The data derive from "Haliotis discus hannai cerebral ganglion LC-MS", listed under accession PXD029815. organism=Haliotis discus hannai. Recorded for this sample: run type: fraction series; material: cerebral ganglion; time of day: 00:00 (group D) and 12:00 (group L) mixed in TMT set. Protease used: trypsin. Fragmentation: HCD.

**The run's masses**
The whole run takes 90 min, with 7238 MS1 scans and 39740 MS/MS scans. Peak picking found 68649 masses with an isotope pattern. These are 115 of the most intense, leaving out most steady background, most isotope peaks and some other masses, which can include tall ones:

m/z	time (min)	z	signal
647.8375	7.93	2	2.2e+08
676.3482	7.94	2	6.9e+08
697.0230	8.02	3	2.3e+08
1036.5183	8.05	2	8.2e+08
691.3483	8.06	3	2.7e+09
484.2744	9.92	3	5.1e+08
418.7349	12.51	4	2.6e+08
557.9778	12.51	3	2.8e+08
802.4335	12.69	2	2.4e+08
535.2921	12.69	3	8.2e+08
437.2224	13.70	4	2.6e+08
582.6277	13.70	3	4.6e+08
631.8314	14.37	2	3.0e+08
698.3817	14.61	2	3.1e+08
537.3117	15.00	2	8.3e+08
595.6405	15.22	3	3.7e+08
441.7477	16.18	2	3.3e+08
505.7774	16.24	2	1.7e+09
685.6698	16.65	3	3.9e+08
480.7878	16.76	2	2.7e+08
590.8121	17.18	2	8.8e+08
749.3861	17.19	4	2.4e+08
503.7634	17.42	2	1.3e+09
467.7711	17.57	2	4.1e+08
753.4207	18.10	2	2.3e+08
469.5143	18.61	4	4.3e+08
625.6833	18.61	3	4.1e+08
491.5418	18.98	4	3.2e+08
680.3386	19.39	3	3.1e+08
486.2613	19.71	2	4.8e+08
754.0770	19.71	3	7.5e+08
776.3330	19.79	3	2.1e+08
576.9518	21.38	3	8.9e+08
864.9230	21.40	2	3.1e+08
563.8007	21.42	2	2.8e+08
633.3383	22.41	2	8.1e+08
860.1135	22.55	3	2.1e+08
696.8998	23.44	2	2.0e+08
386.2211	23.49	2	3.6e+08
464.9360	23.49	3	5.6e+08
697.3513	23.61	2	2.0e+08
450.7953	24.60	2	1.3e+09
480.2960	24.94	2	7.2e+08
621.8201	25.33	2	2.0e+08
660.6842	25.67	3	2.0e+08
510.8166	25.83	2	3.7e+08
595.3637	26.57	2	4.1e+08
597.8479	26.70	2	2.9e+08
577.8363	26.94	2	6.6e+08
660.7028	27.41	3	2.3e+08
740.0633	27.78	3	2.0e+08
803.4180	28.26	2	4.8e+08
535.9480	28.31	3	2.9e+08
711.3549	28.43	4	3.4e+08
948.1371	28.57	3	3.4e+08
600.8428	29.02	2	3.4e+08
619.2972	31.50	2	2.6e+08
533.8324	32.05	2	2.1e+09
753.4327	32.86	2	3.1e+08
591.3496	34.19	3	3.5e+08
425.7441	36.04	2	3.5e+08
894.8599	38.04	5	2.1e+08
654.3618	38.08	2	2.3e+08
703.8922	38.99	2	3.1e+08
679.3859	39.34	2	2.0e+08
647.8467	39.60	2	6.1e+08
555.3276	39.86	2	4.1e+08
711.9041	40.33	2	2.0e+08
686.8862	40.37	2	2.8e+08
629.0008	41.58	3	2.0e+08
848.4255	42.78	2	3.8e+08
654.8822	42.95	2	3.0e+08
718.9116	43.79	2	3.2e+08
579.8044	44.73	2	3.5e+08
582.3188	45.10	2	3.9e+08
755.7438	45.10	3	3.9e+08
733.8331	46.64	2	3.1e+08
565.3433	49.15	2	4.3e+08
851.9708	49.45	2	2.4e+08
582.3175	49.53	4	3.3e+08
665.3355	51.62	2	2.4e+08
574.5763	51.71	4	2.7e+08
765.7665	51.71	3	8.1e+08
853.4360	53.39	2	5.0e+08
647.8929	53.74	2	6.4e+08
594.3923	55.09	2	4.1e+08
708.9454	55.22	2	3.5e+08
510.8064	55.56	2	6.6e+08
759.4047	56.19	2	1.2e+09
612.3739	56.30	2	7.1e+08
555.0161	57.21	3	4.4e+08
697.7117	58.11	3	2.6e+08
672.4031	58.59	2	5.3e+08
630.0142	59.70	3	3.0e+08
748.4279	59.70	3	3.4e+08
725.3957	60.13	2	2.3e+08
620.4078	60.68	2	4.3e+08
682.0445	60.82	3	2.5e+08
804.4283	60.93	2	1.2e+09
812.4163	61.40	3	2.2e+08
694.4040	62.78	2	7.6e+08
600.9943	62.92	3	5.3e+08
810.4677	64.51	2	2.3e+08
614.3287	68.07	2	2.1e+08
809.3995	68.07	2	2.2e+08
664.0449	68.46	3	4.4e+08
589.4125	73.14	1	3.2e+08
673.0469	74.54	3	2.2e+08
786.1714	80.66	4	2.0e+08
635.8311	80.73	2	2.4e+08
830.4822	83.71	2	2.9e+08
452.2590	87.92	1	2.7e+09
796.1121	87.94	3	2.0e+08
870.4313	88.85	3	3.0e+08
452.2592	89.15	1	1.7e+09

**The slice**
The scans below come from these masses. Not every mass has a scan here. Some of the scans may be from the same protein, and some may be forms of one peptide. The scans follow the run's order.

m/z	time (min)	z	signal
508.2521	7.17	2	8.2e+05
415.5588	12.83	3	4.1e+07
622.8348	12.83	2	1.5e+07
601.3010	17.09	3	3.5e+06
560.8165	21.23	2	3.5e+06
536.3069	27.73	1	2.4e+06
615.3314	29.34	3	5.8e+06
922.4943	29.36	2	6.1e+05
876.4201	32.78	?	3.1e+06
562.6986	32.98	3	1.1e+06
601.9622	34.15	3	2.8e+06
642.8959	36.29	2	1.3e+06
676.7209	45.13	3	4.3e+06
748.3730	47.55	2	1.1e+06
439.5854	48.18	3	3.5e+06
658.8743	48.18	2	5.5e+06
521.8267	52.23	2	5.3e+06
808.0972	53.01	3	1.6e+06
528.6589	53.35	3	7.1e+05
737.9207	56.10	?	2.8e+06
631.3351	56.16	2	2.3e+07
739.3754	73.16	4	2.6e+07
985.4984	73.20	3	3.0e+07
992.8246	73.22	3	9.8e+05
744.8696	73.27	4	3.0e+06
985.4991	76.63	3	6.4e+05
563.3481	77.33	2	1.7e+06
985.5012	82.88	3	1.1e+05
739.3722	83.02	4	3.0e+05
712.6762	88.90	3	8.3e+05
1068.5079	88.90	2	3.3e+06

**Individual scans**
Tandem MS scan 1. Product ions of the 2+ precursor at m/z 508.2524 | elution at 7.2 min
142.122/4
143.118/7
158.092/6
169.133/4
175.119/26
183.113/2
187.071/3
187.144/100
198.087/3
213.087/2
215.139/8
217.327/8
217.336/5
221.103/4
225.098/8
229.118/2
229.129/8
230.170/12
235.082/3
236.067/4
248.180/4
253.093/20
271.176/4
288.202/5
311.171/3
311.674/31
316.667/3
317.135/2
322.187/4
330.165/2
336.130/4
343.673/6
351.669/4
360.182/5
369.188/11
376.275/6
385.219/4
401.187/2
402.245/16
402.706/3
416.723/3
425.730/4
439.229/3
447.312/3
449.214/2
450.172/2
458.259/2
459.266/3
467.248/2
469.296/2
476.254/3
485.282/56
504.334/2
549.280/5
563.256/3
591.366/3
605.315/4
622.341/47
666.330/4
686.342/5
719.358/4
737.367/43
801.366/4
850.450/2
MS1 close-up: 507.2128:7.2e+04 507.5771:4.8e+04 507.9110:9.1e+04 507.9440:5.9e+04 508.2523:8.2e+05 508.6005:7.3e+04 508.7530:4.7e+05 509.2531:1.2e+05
Explained peaks: {"y1 +R": 175.119, "y2 +L": 288.202, "y3 +N": 402.245, "y4 +M[+15.9949]": 549.280, "y5 +H": 686.342, "y5^2+": 343.673, "y6 +D": 801.366, "y6^2+": 401.187, "b2 +TL": 215.139, "b3 +D": 330.165, "y1-NH3": 158.092, "y2-NH3": 271.176, "y3-NH3": 385.219, "y4-CH4SO": 485.282, "y5-CH4SO": 622.341, "y5-CH4SO^2+": 311.674, "y6-CH4SO": 737.367, "y6-CH4SO^2+": 369.188, "y7-CH4SO": 850.450, "b4-H2O": 449.214, "a2": 187.144, "parent-CH4SO^2+": 476.254}
Best hit: TLDHM[+15.9949]NLR (0.99)
Protein: Hemocyanin type 1 (A0A7R6RYX0, Haliotis discus)

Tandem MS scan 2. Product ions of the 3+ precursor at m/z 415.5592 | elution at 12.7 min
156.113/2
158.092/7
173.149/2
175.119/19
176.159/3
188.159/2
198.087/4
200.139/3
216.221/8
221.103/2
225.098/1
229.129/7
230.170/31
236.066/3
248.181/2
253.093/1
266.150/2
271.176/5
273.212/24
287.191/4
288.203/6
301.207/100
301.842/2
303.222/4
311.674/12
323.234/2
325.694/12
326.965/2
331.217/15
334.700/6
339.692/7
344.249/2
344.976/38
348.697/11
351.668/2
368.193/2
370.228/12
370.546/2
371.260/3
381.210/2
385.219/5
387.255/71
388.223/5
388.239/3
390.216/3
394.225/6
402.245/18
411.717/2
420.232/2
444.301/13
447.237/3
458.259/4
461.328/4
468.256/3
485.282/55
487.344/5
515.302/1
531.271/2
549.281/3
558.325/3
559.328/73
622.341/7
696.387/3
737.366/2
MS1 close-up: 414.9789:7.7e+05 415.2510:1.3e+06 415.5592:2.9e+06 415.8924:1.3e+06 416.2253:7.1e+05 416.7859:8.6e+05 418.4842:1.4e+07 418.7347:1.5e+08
Against scan 1, this peptide measures about 229.17 Da heavier. Recurring here: scan 1's y1, y2, y3 and y4. Shifted by that mass: that scan's b2 to 444.301, b3 to 559.328.
Explained peaks: {"y1 +R": 175.119, "y2 +L": 288.203, "y3 +N": 402.245, "y4 +M[+15.9949]": 549.281, "b1 +[+229.1629]-T": 331.217, "b2 +L": 444.301, "b3 +D": 559.328, "b4 +H": 696.387, "b4^2+": 348.697, "y1-NH3": 158.092, "y2-NH3": 271.176, "y3-NH3": 385.219, "y4-CH4SO": 485.282, "y4-H2O": 531.271, "y5-CH4SO": 622.341, "y6-CH4SO": 737.366, "b4-H2O^2+": 339.692, "a1": 303.222, "parent-CH4SO^3+": 394.225, "cleaved tag": 230.170}
Best hit: [+229.1629]-TLDHM[+15.9949]NLR (0.99)
Protein: Hemocyanin type 1 (A0A7R6RYX0, Haliotis discus)

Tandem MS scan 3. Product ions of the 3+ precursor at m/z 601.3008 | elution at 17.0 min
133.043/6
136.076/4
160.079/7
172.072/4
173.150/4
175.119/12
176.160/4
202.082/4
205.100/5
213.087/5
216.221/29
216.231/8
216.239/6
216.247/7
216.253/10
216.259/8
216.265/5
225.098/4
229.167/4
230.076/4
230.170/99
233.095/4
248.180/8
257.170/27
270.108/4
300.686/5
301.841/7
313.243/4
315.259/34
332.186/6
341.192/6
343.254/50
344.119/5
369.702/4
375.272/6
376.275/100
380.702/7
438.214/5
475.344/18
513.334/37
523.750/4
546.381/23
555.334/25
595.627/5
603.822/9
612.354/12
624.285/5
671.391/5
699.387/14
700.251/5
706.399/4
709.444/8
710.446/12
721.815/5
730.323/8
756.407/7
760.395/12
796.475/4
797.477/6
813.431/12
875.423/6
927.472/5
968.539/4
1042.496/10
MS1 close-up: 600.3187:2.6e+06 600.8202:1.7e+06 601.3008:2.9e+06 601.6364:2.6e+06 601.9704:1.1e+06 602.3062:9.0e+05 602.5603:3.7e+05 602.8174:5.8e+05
Explained peaks: {"y1 +K[+229.1629]": 376.275, "y2 +H": 513.334, "y2^2+": 257.170, "y3^2+ +S": 300.686, "y4 +C[+57.0215]": 760.395, "y4^2+": 380.702, "y5 +D": 875.423, "y5^2+": 438.214, "y7^2+ +GN": 523.750, "y10^2+ +GSG": 624.285, "y12^2+ +PD": 730.323, "b1 +[+229.1629]-L": 343.254, "b3 +PD": 555.334, "b4 +G": 612.354, "b5 +S": 699.387, "b6 +G": 756.407, "b7 +G": 813.431, "b8 +N": 927.472, "b9 +D": 1042.496, "y12-NH3^2+": 721.815, "a1": 315.259, "a5": 671.391, "parent-NH3^3+": 595.627, "internal-GN": 172.072, "internal-GSG": 202.082, "internal-PD": 213.087, "internal-SH": 225.098, "internal-ND": 230.076, "internal-PDG": 270.108, "internal-GGND": 344.119, "immonium C(cam)": 133.043, "cleaved tag": 230.170}
Best hit: [+229.1629]-LPDGSGGNDC[+57.0215]SHK[+229.1629] (0.99)
Protein: Hemocyanin type 1 (A0A7R6RYX0, Haliotis discus)

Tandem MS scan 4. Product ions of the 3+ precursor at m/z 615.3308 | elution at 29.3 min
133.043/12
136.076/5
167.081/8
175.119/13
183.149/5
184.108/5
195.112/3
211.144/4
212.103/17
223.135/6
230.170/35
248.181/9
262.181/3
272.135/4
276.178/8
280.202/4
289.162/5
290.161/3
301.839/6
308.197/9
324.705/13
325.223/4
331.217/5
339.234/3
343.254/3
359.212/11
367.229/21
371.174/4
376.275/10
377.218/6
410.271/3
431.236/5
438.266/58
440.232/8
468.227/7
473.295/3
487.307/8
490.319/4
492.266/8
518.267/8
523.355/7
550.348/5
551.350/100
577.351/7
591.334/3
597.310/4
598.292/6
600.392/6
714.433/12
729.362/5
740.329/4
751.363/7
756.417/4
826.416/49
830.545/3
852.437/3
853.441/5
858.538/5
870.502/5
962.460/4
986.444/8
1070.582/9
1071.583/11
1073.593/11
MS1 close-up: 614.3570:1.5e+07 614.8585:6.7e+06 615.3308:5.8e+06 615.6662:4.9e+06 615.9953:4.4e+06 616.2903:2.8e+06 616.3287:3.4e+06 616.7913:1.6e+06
Explained peaks: {"y1 +R": 175.119, "y2 +N": 289.162, "y4 +AA": 431.236, "y5 +S": 518.267, "y7 +NP": 729.362, "y8 +P": 826.416, "y9 +C[+57.0215]": 986.444, "b1 +[+229.1629]-H": 367.229, "b2 +A": 438.266, "b3 +L": 551.350, "b3^2+": 276.178, "b4^2+ +P": 324.705, "b6 +PL": 858.538, "y2-NH3": 272.135, "y6-H2O": 597.310, "y6-NH3": 598.292, "a1": 339.234, "a2": 410.271, "a3": 523.355, "a6": 830.545, "internal-LP-CO": 183.149, "internal-PN-CO": 184.108, "internal-PP": 195.112, "internal-LP": 211.144, "internal-PN": 212.103, "internal-LPP": 308.197, "internal-PLC[+57.0215]": 371.174, "internal-PPLC[+57.0215]": 468.227, "immonium C(cam)": 133.043, "cleaved tag": 230.170}
Best hit: [+229.1629]-HALPPLC[+57.0215]PNPSAANR (0.99)
Protein: Hemocyanin type 1 (A0A7R6RYX0, Haliotis discus)

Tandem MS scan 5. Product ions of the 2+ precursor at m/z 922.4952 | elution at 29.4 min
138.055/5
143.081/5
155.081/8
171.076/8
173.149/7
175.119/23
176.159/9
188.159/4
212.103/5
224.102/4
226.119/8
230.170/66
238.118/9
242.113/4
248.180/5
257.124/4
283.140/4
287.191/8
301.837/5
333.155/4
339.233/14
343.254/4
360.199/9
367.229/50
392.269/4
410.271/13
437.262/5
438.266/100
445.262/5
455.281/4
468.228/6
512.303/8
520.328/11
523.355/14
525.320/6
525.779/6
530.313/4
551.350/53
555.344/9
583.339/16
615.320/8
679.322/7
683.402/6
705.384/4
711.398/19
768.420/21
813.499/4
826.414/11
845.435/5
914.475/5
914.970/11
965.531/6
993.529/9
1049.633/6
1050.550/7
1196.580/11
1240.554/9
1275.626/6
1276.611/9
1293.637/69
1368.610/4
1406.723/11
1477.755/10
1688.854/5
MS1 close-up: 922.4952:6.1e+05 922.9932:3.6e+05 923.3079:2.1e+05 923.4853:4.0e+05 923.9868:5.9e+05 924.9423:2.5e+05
The same neutral mass as scan 4, in a different charge state and at about the same time. Recurring here: that scan's b1, b2, b3, y1 and y8.
Explained peaks: {"y1 +R": 175.119, "y3 +AN": 360.199, "y6 +PSA": 615.320, "y8 +PN": 826.414, "y11 +PLC[+57.0215]": 1196.580, "y12 +P": 1293.637, "y13 +L": 1406.723, "y14 +A": 1477.755, "b1 +[+229.1629]-H": 367.229, "b2 +A": 438.266, "b3 +L": 551.350, "y12-H2O": 1275.626, "y12-NH3": 1276.611, "a1": 339.233, "a2": 410.271, "a3": 523.355, "internal-AA": 143.081, "internal-PN": 212.103, "internal-AAN": 257.124, "internal-PPLC[+57.0215]": 468.228, "internal-PPLC[+57.0215]PN": 679.322, "cleaved tag": 230.170}
Best hit: [+229.1629]-HALPPLC[+57.0215]PNPSAANR (0.99)
Protein: Hemocyanin type 1 (A0A7R6RYX0, Haliotis discus)

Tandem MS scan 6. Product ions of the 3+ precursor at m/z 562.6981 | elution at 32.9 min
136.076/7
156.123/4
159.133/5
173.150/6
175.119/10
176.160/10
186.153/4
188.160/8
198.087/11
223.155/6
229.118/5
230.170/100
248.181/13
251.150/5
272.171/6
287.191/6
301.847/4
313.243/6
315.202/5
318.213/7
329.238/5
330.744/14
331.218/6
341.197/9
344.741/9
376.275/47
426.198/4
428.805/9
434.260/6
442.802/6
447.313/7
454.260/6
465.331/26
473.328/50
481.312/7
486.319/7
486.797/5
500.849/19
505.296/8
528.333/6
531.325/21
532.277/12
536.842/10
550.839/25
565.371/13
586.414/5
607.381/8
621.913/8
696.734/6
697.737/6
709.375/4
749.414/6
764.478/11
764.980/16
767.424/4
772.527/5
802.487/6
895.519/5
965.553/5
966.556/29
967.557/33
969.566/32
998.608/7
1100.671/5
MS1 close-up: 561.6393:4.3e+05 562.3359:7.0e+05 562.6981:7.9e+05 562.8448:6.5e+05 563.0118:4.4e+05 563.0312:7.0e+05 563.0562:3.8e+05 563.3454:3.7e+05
Explained peaks: {"y1 +K[+229.1629]": 376.275, "y2 +P": 473.328, "y3 +L": 586.414, "y5 +SE": 802.487, "y7 +PV": 998.608, "b1 +[+229.1629]-T": 331.218, "b2^2+ +K[+229.1629]": 344.741, "b4^2+ +PV": 442.802, "b5^2+ +S": 486.319, "b6 +E": 1100.671, "b6^2+": 550.839, "b7^2+ +L": 607.381, "cleaved tag": 230.170}
Best hit: [+229.1629]-TK[+229.1629]PVSELPK[+229.1629] (0.99)
Protein: Hemocyanin type 1 (A0A7R6RYX0, Haliotis discus)

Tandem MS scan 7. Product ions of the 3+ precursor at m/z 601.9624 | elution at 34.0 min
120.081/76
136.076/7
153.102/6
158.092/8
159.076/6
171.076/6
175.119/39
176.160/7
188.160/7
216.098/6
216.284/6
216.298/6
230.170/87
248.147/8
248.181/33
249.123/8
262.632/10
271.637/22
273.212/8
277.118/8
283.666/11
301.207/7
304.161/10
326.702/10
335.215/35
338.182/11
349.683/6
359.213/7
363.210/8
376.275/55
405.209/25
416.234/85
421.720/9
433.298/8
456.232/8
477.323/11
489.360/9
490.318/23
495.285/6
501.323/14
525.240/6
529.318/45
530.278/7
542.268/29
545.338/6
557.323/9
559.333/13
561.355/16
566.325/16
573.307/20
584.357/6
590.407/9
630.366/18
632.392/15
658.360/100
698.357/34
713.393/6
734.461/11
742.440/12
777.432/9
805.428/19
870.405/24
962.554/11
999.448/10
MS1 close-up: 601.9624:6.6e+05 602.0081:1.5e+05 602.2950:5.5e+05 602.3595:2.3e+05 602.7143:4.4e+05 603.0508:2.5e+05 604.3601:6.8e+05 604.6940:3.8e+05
Explained peaks: {"y1 +R": 175.119, "y2 +E": 304.161, "y3 +T": 405.209, "y4 +H": 542.268, "y4^2+": 271.637, "y6 +GV": 698.357, "y6^2+": 349.683, "y8 +GD": 870.405, "y9 +E": 999.448, "b1 +[+229.1629]-A": 301.207, "b2 +D": 416.234, "b3 +I": 529.318, "b4 +E": 658.360, "b5 +F": 805.428, "y1-NH3": 158.092, "y4-NH3": 525.240, "y4-H2O^2+": 262.632, "a1": 273.212, "a3": 501.323, "a4": 630.366, "a5": 777.432, "internal-EF-CO": 249.123, "internal-EF": 277.118, "internal-VHT": 338.182, "immonium F": 120.081, "cleaved tag": 230.170}
Best hit: [+229.1629]-ADIEFEGDGVHTER (0.99)
Protein: Hemocyanin type 1 (A0A7R6RYX0, Haliotis discus)

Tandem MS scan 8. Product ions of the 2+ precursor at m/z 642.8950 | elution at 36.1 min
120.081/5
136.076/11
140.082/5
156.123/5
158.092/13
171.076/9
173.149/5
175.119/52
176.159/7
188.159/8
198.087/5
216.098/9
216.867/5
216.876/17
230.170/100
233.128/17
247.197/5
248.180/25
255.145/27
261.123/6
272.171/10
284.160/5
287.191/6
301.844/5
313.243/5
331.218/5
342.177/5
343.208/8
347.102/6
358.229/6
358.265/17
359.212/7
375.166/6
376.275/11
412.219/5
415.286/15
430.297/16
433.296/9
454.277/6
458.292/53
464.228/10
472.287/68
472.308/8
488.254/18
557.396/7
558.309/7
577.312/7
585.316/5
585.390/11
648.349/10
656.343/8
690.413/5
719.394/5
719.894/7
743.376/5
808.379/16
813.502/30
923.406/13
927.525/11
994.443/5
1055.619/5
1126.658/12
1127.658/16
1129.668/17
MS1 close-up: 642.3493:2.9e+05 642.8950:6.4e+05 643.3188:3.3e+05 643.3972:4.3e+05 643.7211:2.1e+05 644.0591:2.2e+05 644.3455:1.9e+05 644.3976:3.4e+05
Explained peaks: {"y1 +R": 175.119, "y2 +P": 272.171, "y4 +LS": 472.287, "y8": 927.525, "b1 +[+229.1629]-K": 358.265, "b2 +N": 472.308, "b3 +I": 585.390, "b5 +ID": 813.502, "y1-NH3": 158.092, "y2-NH3": 255.145, "y3-NH3": 342.177, "y4-H2O": 454.277, "a3": 557.396, "cleaved tag": 230.170}
Best hit: [+229.1629]-KNIIDLSPR (0.70); else K[+229.1629]NIIDLSPR (0.15); else anything else (0.15)
Protein: Hemocyanin type 1 (A0A7R6RYX0, Haliotis discus)

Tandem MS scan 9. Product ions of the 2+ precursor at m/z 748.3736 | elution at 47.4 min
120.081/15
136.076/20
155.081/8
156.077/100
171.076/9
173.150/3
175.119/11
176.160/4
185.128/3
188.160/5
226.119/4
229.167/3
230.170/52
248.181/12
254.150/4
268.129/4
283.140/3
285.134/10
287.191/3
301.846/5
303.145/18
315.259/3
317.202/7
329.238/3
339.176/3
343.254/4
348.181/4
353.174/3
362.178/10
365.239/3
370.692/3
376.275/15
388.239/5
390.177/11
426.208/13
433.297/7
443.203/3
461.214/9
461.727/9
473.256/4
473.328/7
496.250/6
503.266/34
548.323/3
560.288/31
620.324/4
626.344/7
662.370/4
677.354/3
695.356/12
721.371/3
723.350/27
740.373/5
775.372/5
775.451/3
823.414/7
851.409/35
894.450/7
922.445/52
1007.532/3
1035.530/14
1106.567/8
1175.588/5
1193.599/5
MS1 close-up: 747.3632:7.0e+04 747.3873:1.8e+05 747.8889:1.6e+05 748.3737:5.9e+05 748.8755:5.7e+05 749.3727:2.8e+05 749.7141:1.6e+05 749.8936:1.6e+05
Explained peaks: {"y1 +H": 156.077, "y2 +F": 303.145, "y3 +S": 390.177, "y4 +A": 461.214, "b1 +[+229.1629]-S": 317.202, "b2 +A": 388.239, "b3 +D": 503.266, "b4 +G": 560.288, "b5 +Y": 723.350, "b6 +Q": 851.409, "b7 +A": 922.445, "b8 +I": 1035.530, "b9 +A": 1106.567, "b10 +S": 1193.599, "y2-H2O": 285.134, "y4-H2O": 443.203, "b10-H2O": 1175.588, "a5": 695.356, "a6": 823.414, "a7": 894.450, "a8": 1007.532, "internal-AI": 185.128, "immonium F": 120.081, "immonium Y": 136.076, "cleaved tag": 230.170}
Best hit: [+229.1629]-SADGYQAIASFH (0.99)
Protein: Hemocyanin type 1 (A0A7R6RYX0, Haliotis discus)

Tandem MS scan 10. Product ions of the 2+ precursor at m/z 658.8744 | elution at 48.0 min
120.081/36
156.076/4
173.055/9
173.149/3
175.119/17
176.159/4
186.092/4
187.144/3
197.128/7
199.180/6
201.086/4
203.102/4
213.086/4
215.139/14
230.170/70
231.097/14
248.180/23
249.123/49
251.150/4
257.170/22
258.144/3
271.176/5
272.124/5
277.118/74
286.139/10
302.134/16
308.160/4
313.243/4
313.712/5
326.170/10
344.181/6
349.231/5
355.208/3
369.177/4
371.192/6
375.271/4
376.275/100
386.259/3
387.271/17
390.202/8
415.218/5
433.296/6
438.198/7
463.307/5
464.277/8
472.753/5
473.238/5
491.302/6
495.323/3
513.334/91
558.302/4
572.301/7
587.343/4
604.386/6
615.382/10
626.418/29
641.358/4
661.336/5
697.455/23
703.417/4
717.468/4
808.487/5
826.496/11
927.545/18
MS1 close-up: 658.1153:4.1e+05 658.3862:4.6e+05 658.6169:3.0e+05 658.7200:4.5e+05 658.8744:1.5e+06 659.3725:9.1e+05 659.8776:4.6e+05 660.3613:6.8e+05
Explained peaks: {"y1 +K[+229.1629]": 376.275, "y2 +H": 513.334, "y3 +L": 626.418, "y4 +A": 697.455, "y4^2+": 349.231, "y5 +E": 826.496, "y6 +T": 927.545, "y6^2+": 464.277, "b2 +FE": 277.118, "b3 +I": 390.202, "y2-H2O": 495.323, "y5-H2O": 808.487, "b4-H2O": 473.238, "a2": 249.123, "internal-IT-CO": 187.144, "internal-IT-H2O": 197.128, "internal-EA": 201.086, "internal-TE-CO": 203.102, "internal-TE-H2O": 213.086, "internal-IT": 215.139, "internal-TE": 231.097, "internal-LH": 251.150, "internal-TEA": 302.134, "internal-EIT-H2O": 326.170, "internal-EIT": 344.181, "internal-ITEA": 415.218, "immonium F": 120.081, "cleaved tag": 230.170}
Best hit: FEITEALHK[+229.1629] (0.99)
Protein: Hemocyanin type 1 (A0A7R6RYX0, Haliotis discus)

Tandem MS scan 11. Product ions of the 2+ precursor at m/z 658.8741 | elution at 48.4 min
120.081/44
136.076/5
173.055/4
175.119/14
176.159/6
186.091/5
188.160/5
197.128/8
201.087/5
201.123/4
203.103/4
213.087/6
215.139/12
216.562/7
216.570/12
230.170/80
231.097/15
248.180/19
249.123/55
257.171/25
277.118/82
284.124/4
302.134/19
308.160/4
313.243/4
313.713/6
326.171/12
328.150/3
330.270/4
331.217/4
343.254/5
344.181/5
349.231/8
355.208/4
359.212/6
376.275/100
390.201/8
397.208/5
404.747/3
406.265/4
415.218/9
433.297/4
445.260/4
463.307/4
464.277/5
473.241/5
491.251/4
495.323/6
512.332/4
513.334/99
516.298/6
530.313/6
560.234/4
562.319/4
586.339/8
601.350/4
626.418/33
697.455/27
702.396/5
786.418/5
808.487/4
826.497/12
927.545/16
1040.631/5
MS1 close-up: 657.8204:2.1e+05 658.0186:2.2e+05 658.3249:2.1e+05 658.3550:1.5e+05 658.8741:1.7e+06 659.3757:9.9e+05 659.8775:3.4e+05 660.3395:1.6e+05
Same precursor as scan 10 and at about the same time. The peaks in common include that scan's y1, y2, y3, y4, y4^2+, y5, y6 and y6^2+.
Explained peaks: {"y1 +K[+229.1629]": 376.275, "y2 +H": 513.334, "y3 +L": 626.418, "y4 +A": 697.455, "y4^2+": 349.231, "y5 +E": 826.497, "y6 +T": 927.545, "y6^2+": 464.277, "y7 +I": 1040.631, "b2 +FE": 277.118, "b3 +I": 390.201, "b4 +T": 491.251, "y2-H2O": 495.323, "y5-H2O": 808.487, "y5-H2O^2+": 404.747, "b4-H2O": 473.241, "a2": 249.123, "internal-IT-H2O": 197.128, "internal-EA": 201.087, "internal-TE-CO": 203.103, "internal-TE-H2O": 213.087, "internal-IT": 215.139, "internal-TE": 231.097, "internal-TEA-H2O": 284.124, "internal-TEA": 302.134, "internal-EIT-H2O": 326.171, "internal-EIT": 344.181, "internal-ITEA": 415.218, "immonium F": 120.081, "cleaved tag": 230.170}
Best hit: FEITEALHK[+229.1629] (0.99)
Protein: Hemocyanin type 1 (A0A7R6RYX0, Haliotis discus)

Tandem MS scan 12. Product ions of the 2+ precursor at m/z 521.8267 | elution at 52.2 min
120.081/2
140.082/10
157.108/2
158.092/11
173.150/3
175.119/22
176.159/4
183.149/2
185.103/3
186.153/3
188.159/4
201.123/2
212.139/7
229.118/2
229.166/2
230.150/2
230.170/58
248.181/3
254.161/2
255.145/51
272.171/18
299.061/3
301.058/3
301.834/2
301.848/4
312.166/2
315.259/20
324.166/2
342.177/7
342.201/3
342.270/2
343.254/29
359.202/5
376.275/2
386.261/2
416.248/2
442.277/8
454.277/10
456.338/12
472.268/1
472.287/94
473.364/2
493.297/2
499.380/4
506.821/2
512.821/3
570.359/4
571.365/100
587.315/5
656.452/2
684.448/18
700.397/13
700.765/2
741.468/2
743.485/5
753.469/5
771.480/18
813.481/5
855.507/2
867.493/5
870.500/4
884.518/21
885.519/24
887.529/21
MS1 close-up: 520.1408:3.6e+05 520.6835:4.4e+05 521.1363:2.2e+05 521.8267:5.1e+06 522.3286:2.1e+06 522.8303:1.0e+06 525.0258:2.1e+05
Explained peaks: {"y1 +R": 175.119, "y2 +P": 272.171, "y3 +S": 359.202, "y4 +L": 472.287, "y5 +D": 587.315, "y6 +I": 700.397, "b1 +[+229.1629]-I": 343.254, "b2 +I": 456.338, "b3 +D": 571.365, "b4 +L": 684.448, "b5 +S": 771.480, "y1-H2O": 157.108, "y1-NH3": 158.092, "y2-H2O": 254.161, "y2-NH3": 255.145, "y3-NH3": 342.177, "y4-H2O": 454.277, "b5-H2O": 753.469, "a1": 315.259, "a4": 656.452, "a5": 743.485, "parent-H2O^2+": 512.821, "internal-LS": 201.123, "internal-ID": 229.118, "internal-IDL": 342.201, "cleaved tag": 230.170}
Best hit: [+229.1629]-IIDLSPR (0.99)
Protein: Hemocyanin type 1 (A0A7R6RYX0, Haliotis discus)

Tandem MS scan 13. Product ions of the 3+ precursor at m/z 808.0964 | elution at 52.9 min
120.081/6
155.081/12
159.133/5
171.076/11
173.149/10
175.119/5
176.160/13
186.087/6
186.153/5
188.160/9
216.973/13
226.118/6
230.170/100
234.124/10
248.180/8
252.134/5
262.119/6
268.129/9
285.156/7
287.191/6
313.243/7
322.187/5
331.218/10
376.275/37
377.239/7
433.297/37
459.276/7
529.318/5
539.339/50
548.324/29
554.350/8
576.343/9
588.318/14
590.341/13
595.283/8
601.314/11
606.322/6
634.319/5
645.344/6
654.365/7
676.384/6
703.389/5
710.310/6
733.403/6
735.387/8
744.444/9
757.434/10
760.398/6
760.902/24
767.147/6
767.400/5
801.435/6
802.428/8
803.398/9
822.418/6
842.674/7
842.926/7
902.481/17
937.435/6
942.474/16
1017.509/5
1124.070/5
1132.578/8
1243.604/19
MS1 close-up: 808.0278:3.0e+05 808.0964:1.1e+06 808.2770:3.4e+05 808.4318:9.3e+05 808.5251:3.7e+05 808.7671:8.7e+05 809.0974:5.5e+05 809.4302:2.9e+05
Explained peaks: {"y1 +K[+229.1629]": 376.275, "y2 +Y": 539.339, "y3 +D": 654.365, "y4 +F": 801.435, "y5 +T": 902.481, "y6 +D": 1017.509, "y8 +PE": 1243.604, "b1 +[+229.1629]-T": 331.218, "b2 +Q": 459.276, "b3 +E": 588.318, "b4 +F": 735.387, "b5 +S": 822.418, "b6^2+ +K[+229.1629]": 590.341, "b8^2+ +PE": 703.389, "b9^2+ +D": 760.902, "b12^2+ +TFD": 942.474, "immonium F": 120.081, "cleaved tag": 230.170}
Best hit: [+229.1629]-TQEFSK[+229.1629]PEDTFDYK[+229.1629] (0.99)
Protein: Hemocyanin type 1 (A0A7R6RYX0, Haliotis discus)

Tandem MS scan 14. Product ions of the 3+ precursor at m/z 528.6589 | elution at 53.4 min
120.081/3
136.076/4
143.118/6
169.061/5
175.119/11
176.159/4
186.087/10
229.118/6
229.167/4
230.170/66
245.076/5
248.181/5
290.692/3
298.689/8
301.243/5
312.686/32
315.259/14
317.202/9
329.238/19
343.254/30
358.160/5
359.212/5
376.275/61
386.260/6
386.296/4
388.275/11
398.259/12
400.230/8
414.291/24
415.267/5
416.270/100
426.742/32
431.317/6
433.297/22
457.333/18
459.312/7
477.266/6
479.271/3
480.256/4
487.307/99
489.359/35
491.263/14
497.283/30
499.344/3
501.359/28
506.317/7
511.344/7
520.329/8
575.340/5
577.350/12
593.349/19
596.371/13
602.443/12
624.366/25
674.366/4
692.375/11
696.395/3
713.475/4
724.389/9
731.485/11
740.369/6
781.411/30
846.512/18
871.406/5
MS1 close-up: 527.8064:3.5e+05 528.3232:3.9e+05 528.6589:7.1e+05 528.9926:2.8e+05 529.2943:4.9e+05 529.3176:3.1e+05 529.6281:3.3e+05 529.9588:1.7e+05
Explained peaks: {"y1 +K[+229.1629]": 376.275, "y2 +I": 489.359, "y3 +L": 602.443, "y4 +E": 731.485, "y5 +D": 846.512, "b1 +[+229.1629]-S": 317.202, "b2 +V": 416.270, "b3 +A": 487.307, "b4 +H": 624.366, "b4^2+": 312.686, "b6^2+ +ID": 426.742, "b7^2+ +E": 491.263, "y4-H2O": 713.475, "y8-H2O^2+": 575.340, "b2-H2O": 398.259, "a2": 388.275, "a3": 459.312, "a4": 596.371, "internal-ID": 229.118, "internal-DE": 245.076, "internal-IDE": 358.160, "cleaved tag": 230.170}
Best hit: [+229.1629]-SVAHIDELIK[+229.1629] selected as M+1 (0.99)
Protein: Hemocyanin type 1 (A0A7R6RYX0, Haliotis discus)

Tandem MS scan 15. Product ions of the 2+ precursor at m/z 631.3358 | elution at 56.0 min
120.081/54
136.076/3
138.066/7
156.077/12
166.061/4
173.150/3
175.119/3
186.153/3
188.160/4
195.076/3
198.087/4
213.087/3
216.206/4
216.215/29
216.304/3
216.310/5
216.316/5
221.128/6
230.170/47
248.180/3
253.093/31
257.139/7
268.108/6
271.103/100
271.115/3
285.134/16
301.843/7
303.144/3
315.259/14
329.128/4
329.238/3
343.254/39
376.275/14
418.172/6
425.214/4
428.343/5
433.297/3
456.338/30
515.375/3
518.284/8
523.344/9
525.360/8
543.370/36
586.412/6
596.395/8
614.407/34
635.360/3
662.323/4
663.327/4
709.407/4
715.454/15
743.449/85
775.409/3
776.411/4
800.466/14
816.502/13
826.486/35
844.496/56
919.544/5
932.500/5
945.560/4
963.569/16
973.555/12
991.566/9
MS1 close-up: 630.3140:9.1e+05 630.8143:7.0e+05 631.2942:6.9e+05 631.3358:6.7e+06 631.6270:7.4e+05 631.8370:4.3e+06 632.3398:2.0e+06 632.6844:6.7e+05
Explained peaks: {"y2 +HD": 271.103, "y3 +F": 418.172, "b1 +[+229.1629]-L": 343.254, "b2 +L": 456.338, "b3 +S": 543.370, "b4 +A": 614.407, "b5 +E": 743.449, "b6 +T": 844.496, "b7 +F": 991.566, "y2-H2O": 253.093, "b3-H2O": 525.360, "b4-H2O": 596.395, "b6-H2O": 826.486, "b7-H2O": 973.555, "a1": 315.259, "a2": 428.343, "a3": 515.375, "a4": 586.412, "a5": 715.454, "a6": 816.502, "a7": 963.569, "internal-FH-CO": 257.139, "internal-FH": 285.134, "immonium F": 120.081, "cleaved tag": 230.170}
Best hit: [+229.1629]-LLSAETFHD (0.99)
Protein: Hemocyanin type 1 (A0A7R6RYX0, Haliotis discus)

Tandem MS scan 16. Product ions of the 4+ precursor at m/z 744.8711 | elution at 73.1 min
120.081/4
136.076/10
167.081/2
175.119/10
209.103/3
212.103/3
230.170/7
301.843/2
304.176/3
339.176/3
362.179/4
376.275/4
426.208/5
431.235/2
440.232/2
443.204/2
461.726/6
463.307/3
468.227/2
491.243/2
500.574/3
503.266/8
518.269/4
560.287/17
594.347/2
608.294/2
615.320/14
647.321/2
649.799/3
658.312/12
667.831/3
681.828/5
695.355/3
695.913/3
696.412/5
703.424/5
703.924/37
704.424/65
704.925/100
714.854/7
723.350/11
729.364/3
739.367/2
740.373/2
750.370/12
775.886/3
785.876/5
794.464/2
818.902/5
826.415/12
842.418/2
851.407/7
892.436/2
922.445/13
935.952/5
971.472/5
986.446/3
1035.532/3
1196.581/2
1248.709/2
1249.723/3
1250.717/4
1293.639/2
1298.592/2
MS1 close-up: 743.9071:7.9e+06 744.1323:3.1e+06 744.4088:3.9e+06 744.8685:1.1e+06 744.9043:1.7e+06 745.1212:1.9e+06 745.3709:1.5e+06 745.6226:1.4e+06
Explained peaks: no assignments
Best hit: unidentified

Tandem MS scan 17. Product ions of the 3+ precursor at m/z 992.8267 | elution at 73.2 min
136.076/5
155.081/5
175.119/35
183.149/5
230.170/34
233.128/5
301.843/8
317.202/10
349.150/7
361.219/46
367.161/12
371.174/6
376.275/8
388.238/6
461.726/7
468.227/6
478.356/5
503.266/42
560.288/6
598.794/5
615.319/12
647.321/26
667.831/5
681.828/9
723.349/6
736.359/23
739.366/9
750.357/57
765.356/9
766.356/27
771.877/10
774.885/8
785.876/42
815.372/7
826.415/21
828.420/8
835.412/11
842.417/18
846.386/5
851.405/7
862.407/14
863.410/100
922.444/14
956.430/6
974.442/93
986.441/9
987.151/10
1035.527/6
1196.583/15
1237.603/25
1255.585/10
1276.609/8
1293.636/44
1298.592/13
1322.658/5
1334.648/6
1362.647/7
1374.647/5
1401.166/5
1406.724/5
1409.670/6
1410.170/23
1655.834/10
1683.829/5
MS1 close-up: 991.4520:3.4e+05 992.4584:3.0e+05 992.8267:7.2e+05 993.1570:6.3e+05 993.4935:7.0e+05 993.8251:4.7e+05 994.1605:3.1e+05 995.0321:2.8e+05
Explained peaks: no assignments
Best hit: no peptide assigned

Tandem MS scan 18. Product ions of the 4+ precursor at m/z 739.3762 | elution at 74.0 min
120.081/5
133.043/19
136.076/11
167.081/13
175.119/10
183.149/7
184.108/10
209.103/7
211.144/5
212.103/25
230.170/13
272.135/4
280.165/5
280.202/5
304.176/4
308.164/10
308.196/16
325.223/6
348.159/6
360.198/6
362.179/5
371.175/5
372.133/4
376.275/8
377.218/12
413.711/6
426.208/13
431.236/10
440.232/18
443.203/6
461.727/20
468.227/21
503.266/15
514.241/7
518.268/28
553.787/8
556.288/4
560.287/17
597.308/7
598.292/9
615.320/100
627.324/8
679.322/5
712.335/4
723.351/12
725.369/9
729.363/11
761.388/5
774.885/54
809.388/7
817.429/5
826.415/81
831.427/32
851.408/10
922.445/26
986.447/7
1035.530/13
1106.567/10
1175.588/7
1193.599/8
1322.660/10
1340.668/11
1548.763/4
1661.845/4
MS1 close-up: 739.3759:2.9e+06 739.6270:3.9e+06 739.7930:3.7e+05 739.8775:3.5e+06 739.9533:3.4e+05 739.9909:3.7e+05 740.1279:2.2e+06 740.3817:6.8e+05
Compared with scan 5, the neutral mass is about 1110.50 Da heavier. Shared peaks include scan 5's y1, y3, y6 and y8. Shifted by that mass: scan 5's b2 to 1548.763 (b13 here), b3 to 1661.845 (b14 here).
Explained peaks: {"y1 +R": 175.119, "y3 +AN": 360.198, "y4 +A": 431.236, "y5 +S": 518.268, "y6 +P": 615.320, "y6^2+": 308.164, "y7 +N": 729.363, "y8 +P": 826.415, "y8^2+": 413.711, "y9 +C[+57.0215]": 986.447, "b3 +[+229.1629]-SAD": 503.266, "b4 +G": 560.287, "b5 +Y": 723.351, "b6 +Q": 851.408, "b7 +A": 922.445, "b8 +I": 1035.530, "b9 +A": 1106.567, "b10 +S": 1193.599, "b11 +F": 1340.668, "b13 +HA": 1548.763, "b13^2+": 774.885, "b14 +L": 1661.845, "b14^2+": 831.427, "y2-NH3": 272.135, "y6-H2O": 597.308, "y6-NH3": 598.292, "y7-NH3": 712.335, "y8-NH3": 809.388, "b10-H2O": 1175.588, "b11-H2O": 1322.660, "internal-LP-CO": 183.149, "internal-PN-CO": 184.108, "internal-HA": 209.103, "internal-LP": 211.144, "internal-PN": 212.103, "internal-LPP": 308.196, "internal-PLC[+57.0215]": 371.175, "internal-C[+57.0215]PN": 372.133, "internal-ASFH": 443.203, "internal-PPLC[+57.0215]": 468.227, "internal-PPLC[+57.0215]PN": 679.322, "immonium F": 120.081, "immonium C(cam)": 133.043, "immonium Y": 136.076, "cleaved tag": 230.170}
Best hit: [+229.1629]-SADGYQAIASFHALPPLC[+57.0215]PNPSAANR (0.99)
Protein: Hemocyanin type 1 (A0A7R6RYX0, Haliotis discus)

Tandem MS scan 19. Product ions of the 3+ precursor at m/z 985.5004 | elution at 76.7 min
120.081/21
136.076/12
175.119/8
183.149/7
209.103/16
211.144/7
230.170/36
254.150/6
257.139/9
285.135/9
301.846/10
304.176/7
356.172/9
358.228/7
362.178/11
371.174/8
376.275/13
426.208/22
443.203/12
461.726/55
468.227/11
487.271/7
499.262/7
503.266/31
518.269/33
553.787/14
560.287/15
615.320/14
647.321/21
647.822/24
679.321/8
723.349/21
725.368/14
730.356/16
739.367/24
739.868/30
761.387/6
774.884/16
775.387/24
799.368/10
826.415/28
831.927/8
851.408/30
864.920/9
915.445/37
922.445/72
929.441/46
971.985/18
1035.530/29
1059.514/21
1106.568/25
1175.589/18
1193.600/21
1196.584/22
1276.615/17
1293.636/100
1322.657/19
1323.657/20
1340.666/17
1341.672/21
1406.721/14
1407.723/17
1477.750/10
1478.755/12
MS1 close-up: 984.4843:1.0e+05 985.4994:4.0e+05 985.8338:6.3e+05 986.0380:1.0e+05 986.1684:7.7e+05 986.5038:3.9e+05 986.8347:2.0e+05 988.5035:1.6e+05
Same neutral mass as scan 18, in a different charge state, but 3 min later. Shared peaks include that scan's b9, b10, b11, b13^2+, y1, y5, y6 and y8.
Explained peaks: {"y1 +R": 175.119, "y5": 518.269, "y6 +P": 615.320, "y8 +PN": 826.415, "y11 +PLC[+57.0215]": 1196.584, "y12 +P": 1293.636, "y12^2+": 647.321, "y13 +L": 1406.721, "b3 +[+229.1629]-SAD": 503.266, "b4 +G": 560.287, "b5 +Y": 723.349, "b6 +Q": 851.408, "b7 +A": 922.445, "b8 +I": 1035.530, "b9 +A": 1106.568, "b10 +S": 1193.600, "b11 +F": 1340.666, "b12^2+ +H": 739.367, "b13^2+ +A": 774.884, "y12-NH3": 1276.615, "b10-H2O": 1175.589, "b11-H2O": 1322.657, "b12-H2O^2+": 730.356, "parent^2+": 1477.750, "internal-LP-CO": 183.149, "internal-HA": 209.103, "internal-LP": 211.144, "internal-FH-CO": 257.139, "internal-FH": 285.135, "internal-FHA": 356.172, "internal-PLC[+57.0215]": 371.174, "internal-ASFH": 443.203, "internal-PPLC[+57.0215]": 468.227, "internal-PPLC[+57.0215]PN": 679.321, "immonium F": 120.081, "immonium Y": 136.076, "cleaved tag": 230.170, "y12^2+ M+1": 647.822, "b12^2+ M+1": 739.868, "b13^2+ M+1": 775.387, "b11-H2O M+1": 1323.657, "b11 M+1": 1341.672, "y13 M+1": 1407.723}
Best hit: [+229.1629]-SADGYQAIASFHALPPLC[+57.0215]PNPSAANR (0.99)
Protein: Hemocyanin type 1 (A0A7R6RYX0, Haliotis discus)

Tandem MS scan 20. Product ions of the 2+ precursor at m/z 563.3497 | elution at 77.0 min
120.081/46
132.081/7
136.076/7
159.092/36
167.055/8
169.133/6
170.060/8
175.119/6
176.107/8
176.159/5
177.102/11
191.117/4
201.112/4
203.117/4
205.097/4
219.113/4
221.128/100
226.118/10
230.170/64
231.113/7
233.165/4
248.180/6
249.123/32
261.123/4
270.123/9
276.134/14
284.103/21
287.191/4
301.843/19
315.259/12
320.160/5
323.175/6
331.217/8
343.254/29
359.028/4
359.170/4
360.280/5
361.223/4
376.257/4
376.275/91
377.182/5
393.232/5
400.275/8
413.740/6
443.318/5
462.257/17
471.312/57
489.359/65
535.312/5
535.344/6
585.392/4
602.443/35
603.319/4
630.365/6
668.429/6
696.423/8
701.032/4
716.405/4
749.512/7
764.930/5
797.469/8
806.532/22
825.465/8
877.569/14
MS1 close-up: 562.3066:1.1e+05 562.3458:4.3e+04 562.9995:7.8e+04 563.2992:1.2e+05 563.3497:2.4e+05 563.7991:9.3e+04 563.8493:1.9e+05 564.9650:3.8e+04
Explained peaks: {"y1 +K[+229.1629]": 376.275, "y2 +L": 489.359, "y3 +L": 602.443, "y4 +F": 749.512, "y5 +G": 806.532, "y6 +A": 877.569, "b2 +TF": 249.123, "b3 +A": 320.160, "b4 +G": 377.182, "b2-H2O": 231.113, "b4-H2O": 359.170, "a2": 221.128, "internal-GF-CO": 177.102, "internal-FA-CO": 191.117, "internal-GF": 205.097, "internal-FA": 219.113, "internal-FAG": 276.134, "immonium F": 120.081, "cleaved tag": 230.170}
Best hit: TFAGFLLK[+229.1629] (0.99)
Protein: Hemocyanin type 1 (A0A7R6RYX0, Haliotis discus)

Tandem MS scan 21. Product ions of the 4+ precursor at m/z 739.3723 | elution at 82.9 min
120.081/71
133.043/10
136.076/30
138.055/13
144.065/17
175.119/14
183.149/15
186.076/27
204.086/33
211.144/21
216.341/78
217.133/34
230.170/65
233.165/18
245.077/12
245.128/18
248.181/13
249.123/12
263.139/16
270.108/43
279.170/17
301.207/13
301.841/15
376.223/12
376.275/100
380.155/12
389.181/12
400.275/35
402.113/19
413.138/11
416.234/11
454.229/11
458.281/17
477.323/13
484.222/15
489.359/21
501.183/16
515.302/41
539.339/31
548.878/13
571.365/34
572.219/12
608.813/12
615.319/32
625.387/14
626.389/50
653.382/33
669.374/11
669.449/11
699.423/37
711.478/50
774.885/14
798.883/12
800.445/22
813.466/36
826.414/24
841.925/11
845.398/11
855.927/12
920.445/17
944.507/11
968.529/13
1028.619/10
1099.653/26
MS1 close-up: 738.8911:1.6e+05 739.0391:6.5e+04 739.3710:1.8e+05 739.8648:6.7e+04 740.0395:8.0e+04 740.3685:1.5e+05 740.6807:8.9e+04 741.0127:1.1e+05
Same precursor as scan 18, but 9 min later. Recurring here: scan 18's b13^2+, y1, y6 and y8.
Explained peaks: {"y1 +R": 175.119, "y6": 615.319, "y8 +PN": 826.414, "b13^2+": 774.885, "immonium F": 120.081, "immonium C(cam)": 133.043, "immonium Y": 136.076, "cleaved tag": 230.170}
Best hit: [+229.1629]-SADGYQAIASFHALPPLC[+57.0215]PNPSAANR (0.60); else anything else (0.40)
Protein: Hemocyanin type 1 (A0A7R6RYX0, Haliotis discus), if the peptide is right

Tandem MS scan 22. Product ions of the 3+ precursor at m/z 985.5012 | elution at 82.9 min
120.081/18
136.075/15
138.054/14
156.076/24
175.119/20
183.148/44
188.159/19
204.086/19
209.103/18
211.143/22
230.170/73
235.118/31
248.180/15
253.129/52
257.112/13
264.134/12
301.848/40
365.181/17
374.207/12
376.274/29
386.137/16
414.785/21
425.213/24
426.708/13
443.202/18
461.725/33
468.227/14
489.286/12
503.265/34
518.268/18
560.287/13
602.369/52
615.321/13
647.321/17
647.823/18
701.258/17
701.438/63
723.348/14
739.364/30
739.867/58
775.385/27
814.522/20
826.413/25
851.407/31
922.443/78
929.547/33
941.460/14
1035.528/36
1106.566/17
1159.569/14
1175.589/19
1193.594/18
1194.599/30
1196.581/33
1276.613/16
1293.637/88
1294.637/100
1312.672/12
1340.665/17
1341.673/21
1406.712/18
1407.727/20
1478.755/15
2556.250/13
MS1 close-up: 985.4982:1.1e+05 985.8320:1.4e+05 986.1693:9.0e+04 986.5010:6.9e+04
The same precursor as scan 19, but 6 min later. The peaks in common include scan 19's y1, y5, y6, y8, y11, y12, y12^2+ and y13.
Explained peaks: {"y1 +R": 175.119, "y5": 518.268, "y6 +P": 615.321, "y7^2+ +N": 365.181, "y8 +P": 826.413, "y11 +PLC[+57.0215]": 1196.581, "y12 +P": 1293.637, "y12^2+": 647.321, "y13 +L": 1406.712, "b3 +[+229.1629]-SAD": 503.265, "b4 +G": 560.287, "b5 +Y": 723.348, "b6 +Q": 851.407, "b7 +A": 922.443, "b8 +I": 1035.528, "b9 +A": 1106.566, "b10 +S": 1193.594, "b11 +F": 1340.665, "b12^2+ +H": 739.364, "y12-NH3": 1276.613, "b10-H2O": 1175.589, "a11": 1312.672, "internal-ASFH": 443.202, "internal-PPLC[+57.0215]": 468.227, "immonium F": 120.081, "immonium Y": 136.075, "cleaved tag": 230.170, "y12^2+ M+1": 647.823, "y12 M+1": 1294.637, "b11 M+1": 1341.673, "y13 M+1": 1407.727}
Best hit: [+229.1629]-SADGYQAIASFHALPPLC[+57.0215]PNPSAANR (0.99)
Protein: Hemocyanin type 1 (A0A7R6RYX0, Haliotis discus)

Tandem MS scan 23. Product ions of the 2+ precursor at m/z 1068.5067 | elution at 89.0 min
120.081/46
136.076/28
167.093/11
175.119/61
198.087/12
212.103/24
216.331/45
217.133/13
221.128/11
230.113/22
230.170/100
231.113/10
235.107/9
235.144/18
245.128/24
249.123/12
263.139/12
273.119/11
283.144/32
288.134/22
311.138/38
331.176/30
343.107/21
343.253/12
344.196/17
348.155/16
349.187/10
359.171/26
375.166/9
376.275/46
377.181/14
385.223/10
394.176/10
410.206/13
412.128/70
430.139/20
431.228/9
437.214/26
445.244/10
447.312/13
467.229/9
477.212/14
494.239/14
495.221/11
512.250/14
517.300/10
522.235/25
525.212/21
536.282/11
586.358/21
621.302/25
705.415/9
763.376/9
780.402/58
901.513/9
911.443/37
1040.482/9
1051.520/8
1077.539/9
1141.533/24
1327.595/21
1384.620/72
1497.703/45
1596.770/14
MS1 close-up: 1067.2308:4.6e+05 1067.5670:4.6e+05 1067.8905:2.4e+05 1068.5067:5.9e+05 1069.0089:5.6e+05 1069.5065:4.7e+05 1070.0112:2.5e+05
Explained peaks: {"y1 +R": 175.119, "y3 +FD": 437.214, "y4 +V": 536.282, "y6 +PF": 780.402, "y7 +M": 911.443, "y8 +E": 1040.482, "y9 +T": 1141.533, "y11 +GE": 1327.595, "y12 +G": 1384.620, "y13 +L": 1497.703, "y14 +V": 1596.770, "b3 +AGT": 230.113, "b4 +F": 377.181, "y2-NH3": 273.119, "y6-NH3": 763.376, "b3-H2O": 212.103, "b4-H2O": 359.171, "b5-H2O": 522.235, "b6-H2O": 621.302, "a4": 349.187, "internal-PF-CO": 217.133, "internal-TF-CO": 221.128, "internal-TF-H2O": 231.113, "internal-YV-CO": 235.144, "internal-PF": 245.128, "internal-TF": 249.123, "internal-YV": 263.139, "internal-FY-CO": 283.144, "internal-FY": 311.138, "internal-PFV": 344.196, "internal-FYV": 410.206, "immonium F": 120.081, "immonium Y": 136.076}
Best hit: AGTFYVLGGETEMPFVFDR (0.99)
Protein: Hemocyanin type 1 (A0A7R6RYX0, Haliotis discus)

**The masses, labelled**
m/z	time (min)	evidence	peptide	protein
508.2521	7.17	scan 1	TLDHM[+15.9949]NLR	Hemocyanin type 1 (A0A7R6RYX0)
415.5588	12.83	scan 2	[+229.1629]-TLDHM[+15.9949]NLR	Hemocyanin type 1 (A0A7R6RYX0)
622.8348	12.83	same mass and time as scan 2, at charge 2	[+229.1629]-TLDHM[+15.9949]NLR	Hemocyanin type 1 (A0A7R6RYX0)
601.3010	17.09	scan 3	[+229.1629]-LPDGSGGNDC[+57.0215]SHK[+229.1629]	Hemocyanin type 1 (A0A7R6RYX0)
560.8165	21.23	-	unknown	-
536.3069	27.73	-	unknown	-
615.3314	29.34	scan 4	[+229.1629]-HALPPLC[+57.0215]PNPSAANR	Hemocyanin type 1 (A0A7R6RYX0)
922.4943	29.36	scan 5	[+229.1629]-HALPPLC[+57.0215]PNPSAANR	Hemocyanin type 1 (A0A7R6RYX0)
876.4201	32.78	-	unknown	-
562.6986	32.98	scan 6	[+229.1629]-TK[+229.1629]PVSELPK[+229.1629]	Hemocyanin type 1 (A0A7R6RYX0)
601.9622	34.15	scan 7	[+229.1629]-ADIEFEGDGVHTER	Hemocyanin type 1 (A0A7R6RYX0)
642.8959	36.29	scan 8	[+229.1629]-KNIIDLSPR (site uncertain)	Hemocyanin type 1 (A0A7R6RYX0)
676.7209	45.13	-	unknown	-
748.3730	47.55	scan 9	[+229.1629]-SADGYQAIASFH	Hemocyanin type 1 (A0A7R6RYX0)
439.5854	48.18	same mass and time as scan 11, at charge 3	FEITEALHK[+229.1629]	Hemocyanin type 1 (A0A7R6RYX0)
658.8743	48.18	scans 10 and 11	FEITEALHK[+229.1629]	Hemocyanin type 1 (A0A7R6RYX0)
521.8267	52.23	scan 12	[+229.1629]-IIDLSPR	Hemocyanin type 1 (A0A7R6RYX0)
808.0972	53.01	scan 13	[+229.1629]-TQEFSK[+229.1629]PEDTFDYK[+229.1629]	Hemocyanin type 1 (A0A7R6RYX0)
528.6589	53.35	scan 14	[+229.1629]-SVAHIDELIK[+229.1629] selected as M+1	Hemocyanin type 1 (A0A7R6RYX0)
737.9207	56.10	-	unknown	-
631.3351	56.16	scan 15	[+229.1629]-LLSAETFHD	Hemocyanin type 1 (A0A7R6RYX0)
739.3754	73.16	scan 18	[+229.1629]-SADGYQAIASFHALPPLC[+57.0215]PNPSAANR	Hemocyanin type 1 (A0A7R6RYX0)
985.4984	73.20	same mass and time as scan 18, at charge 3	[+229.1629]-SADGYQAIASFHALPPLC[+57.0215]PNPSAANR	Hemocyanin type 1 (A0A7R6RYX0)
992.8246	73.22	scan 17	unknown	-
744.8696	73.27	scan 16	unknown	-
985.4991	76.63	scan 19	[+229.1629]-SADGYQAIASFHALPPLC[+57.0215]PNPSAANR	Hemocyanin type 1 (A0A7R6RYX0)
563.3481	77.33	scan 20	TFAGFLLK[+229.1629]	Hemocyanin type 1 (A0A7R6RYX0)
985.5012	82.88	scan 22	[+229.1629]-SADGYQAIASFHALPPLC[+57.0215]PNPSAANR	Hemocyanin type 1 (A0A7R6RYX0)
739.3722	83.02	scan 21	[+229.1629]-SADGYQAIASFHALPPLC[+57.0215]PNPSAANR (uncertain)	Hemocyanin type 1 (A0A7R6RYX0), if the peptide is right
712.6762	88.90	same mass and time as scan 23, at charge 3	AGTFYVLGGETEMPFVFDR	Hemocyanin type 1 (A0A7R6RYX0)
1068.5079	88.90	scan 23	AGTFYVLGGETEMPFVFDR	Hemocyanin type 1 (A0A7R6RYX0)

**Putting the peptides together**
- Scans 1, 2, 3, 4, 5, 6, 7, 8, 9, 10, 11, 12, 13, 14, 15, 18, 19, 20, 22 and 23: 15 peptides of Hemocyanin type 1 (A0A7R6RYX0, Haliotis discus). These scans cover residues 1588-1619, 1623-1631, 1687-1695, 1712-1737, 1778-1795, 1809-1822, 1947-1960, 1975-1984, 1992-1999 and 2048-2055 of its 3420 residues. Scan 21 may belong here too.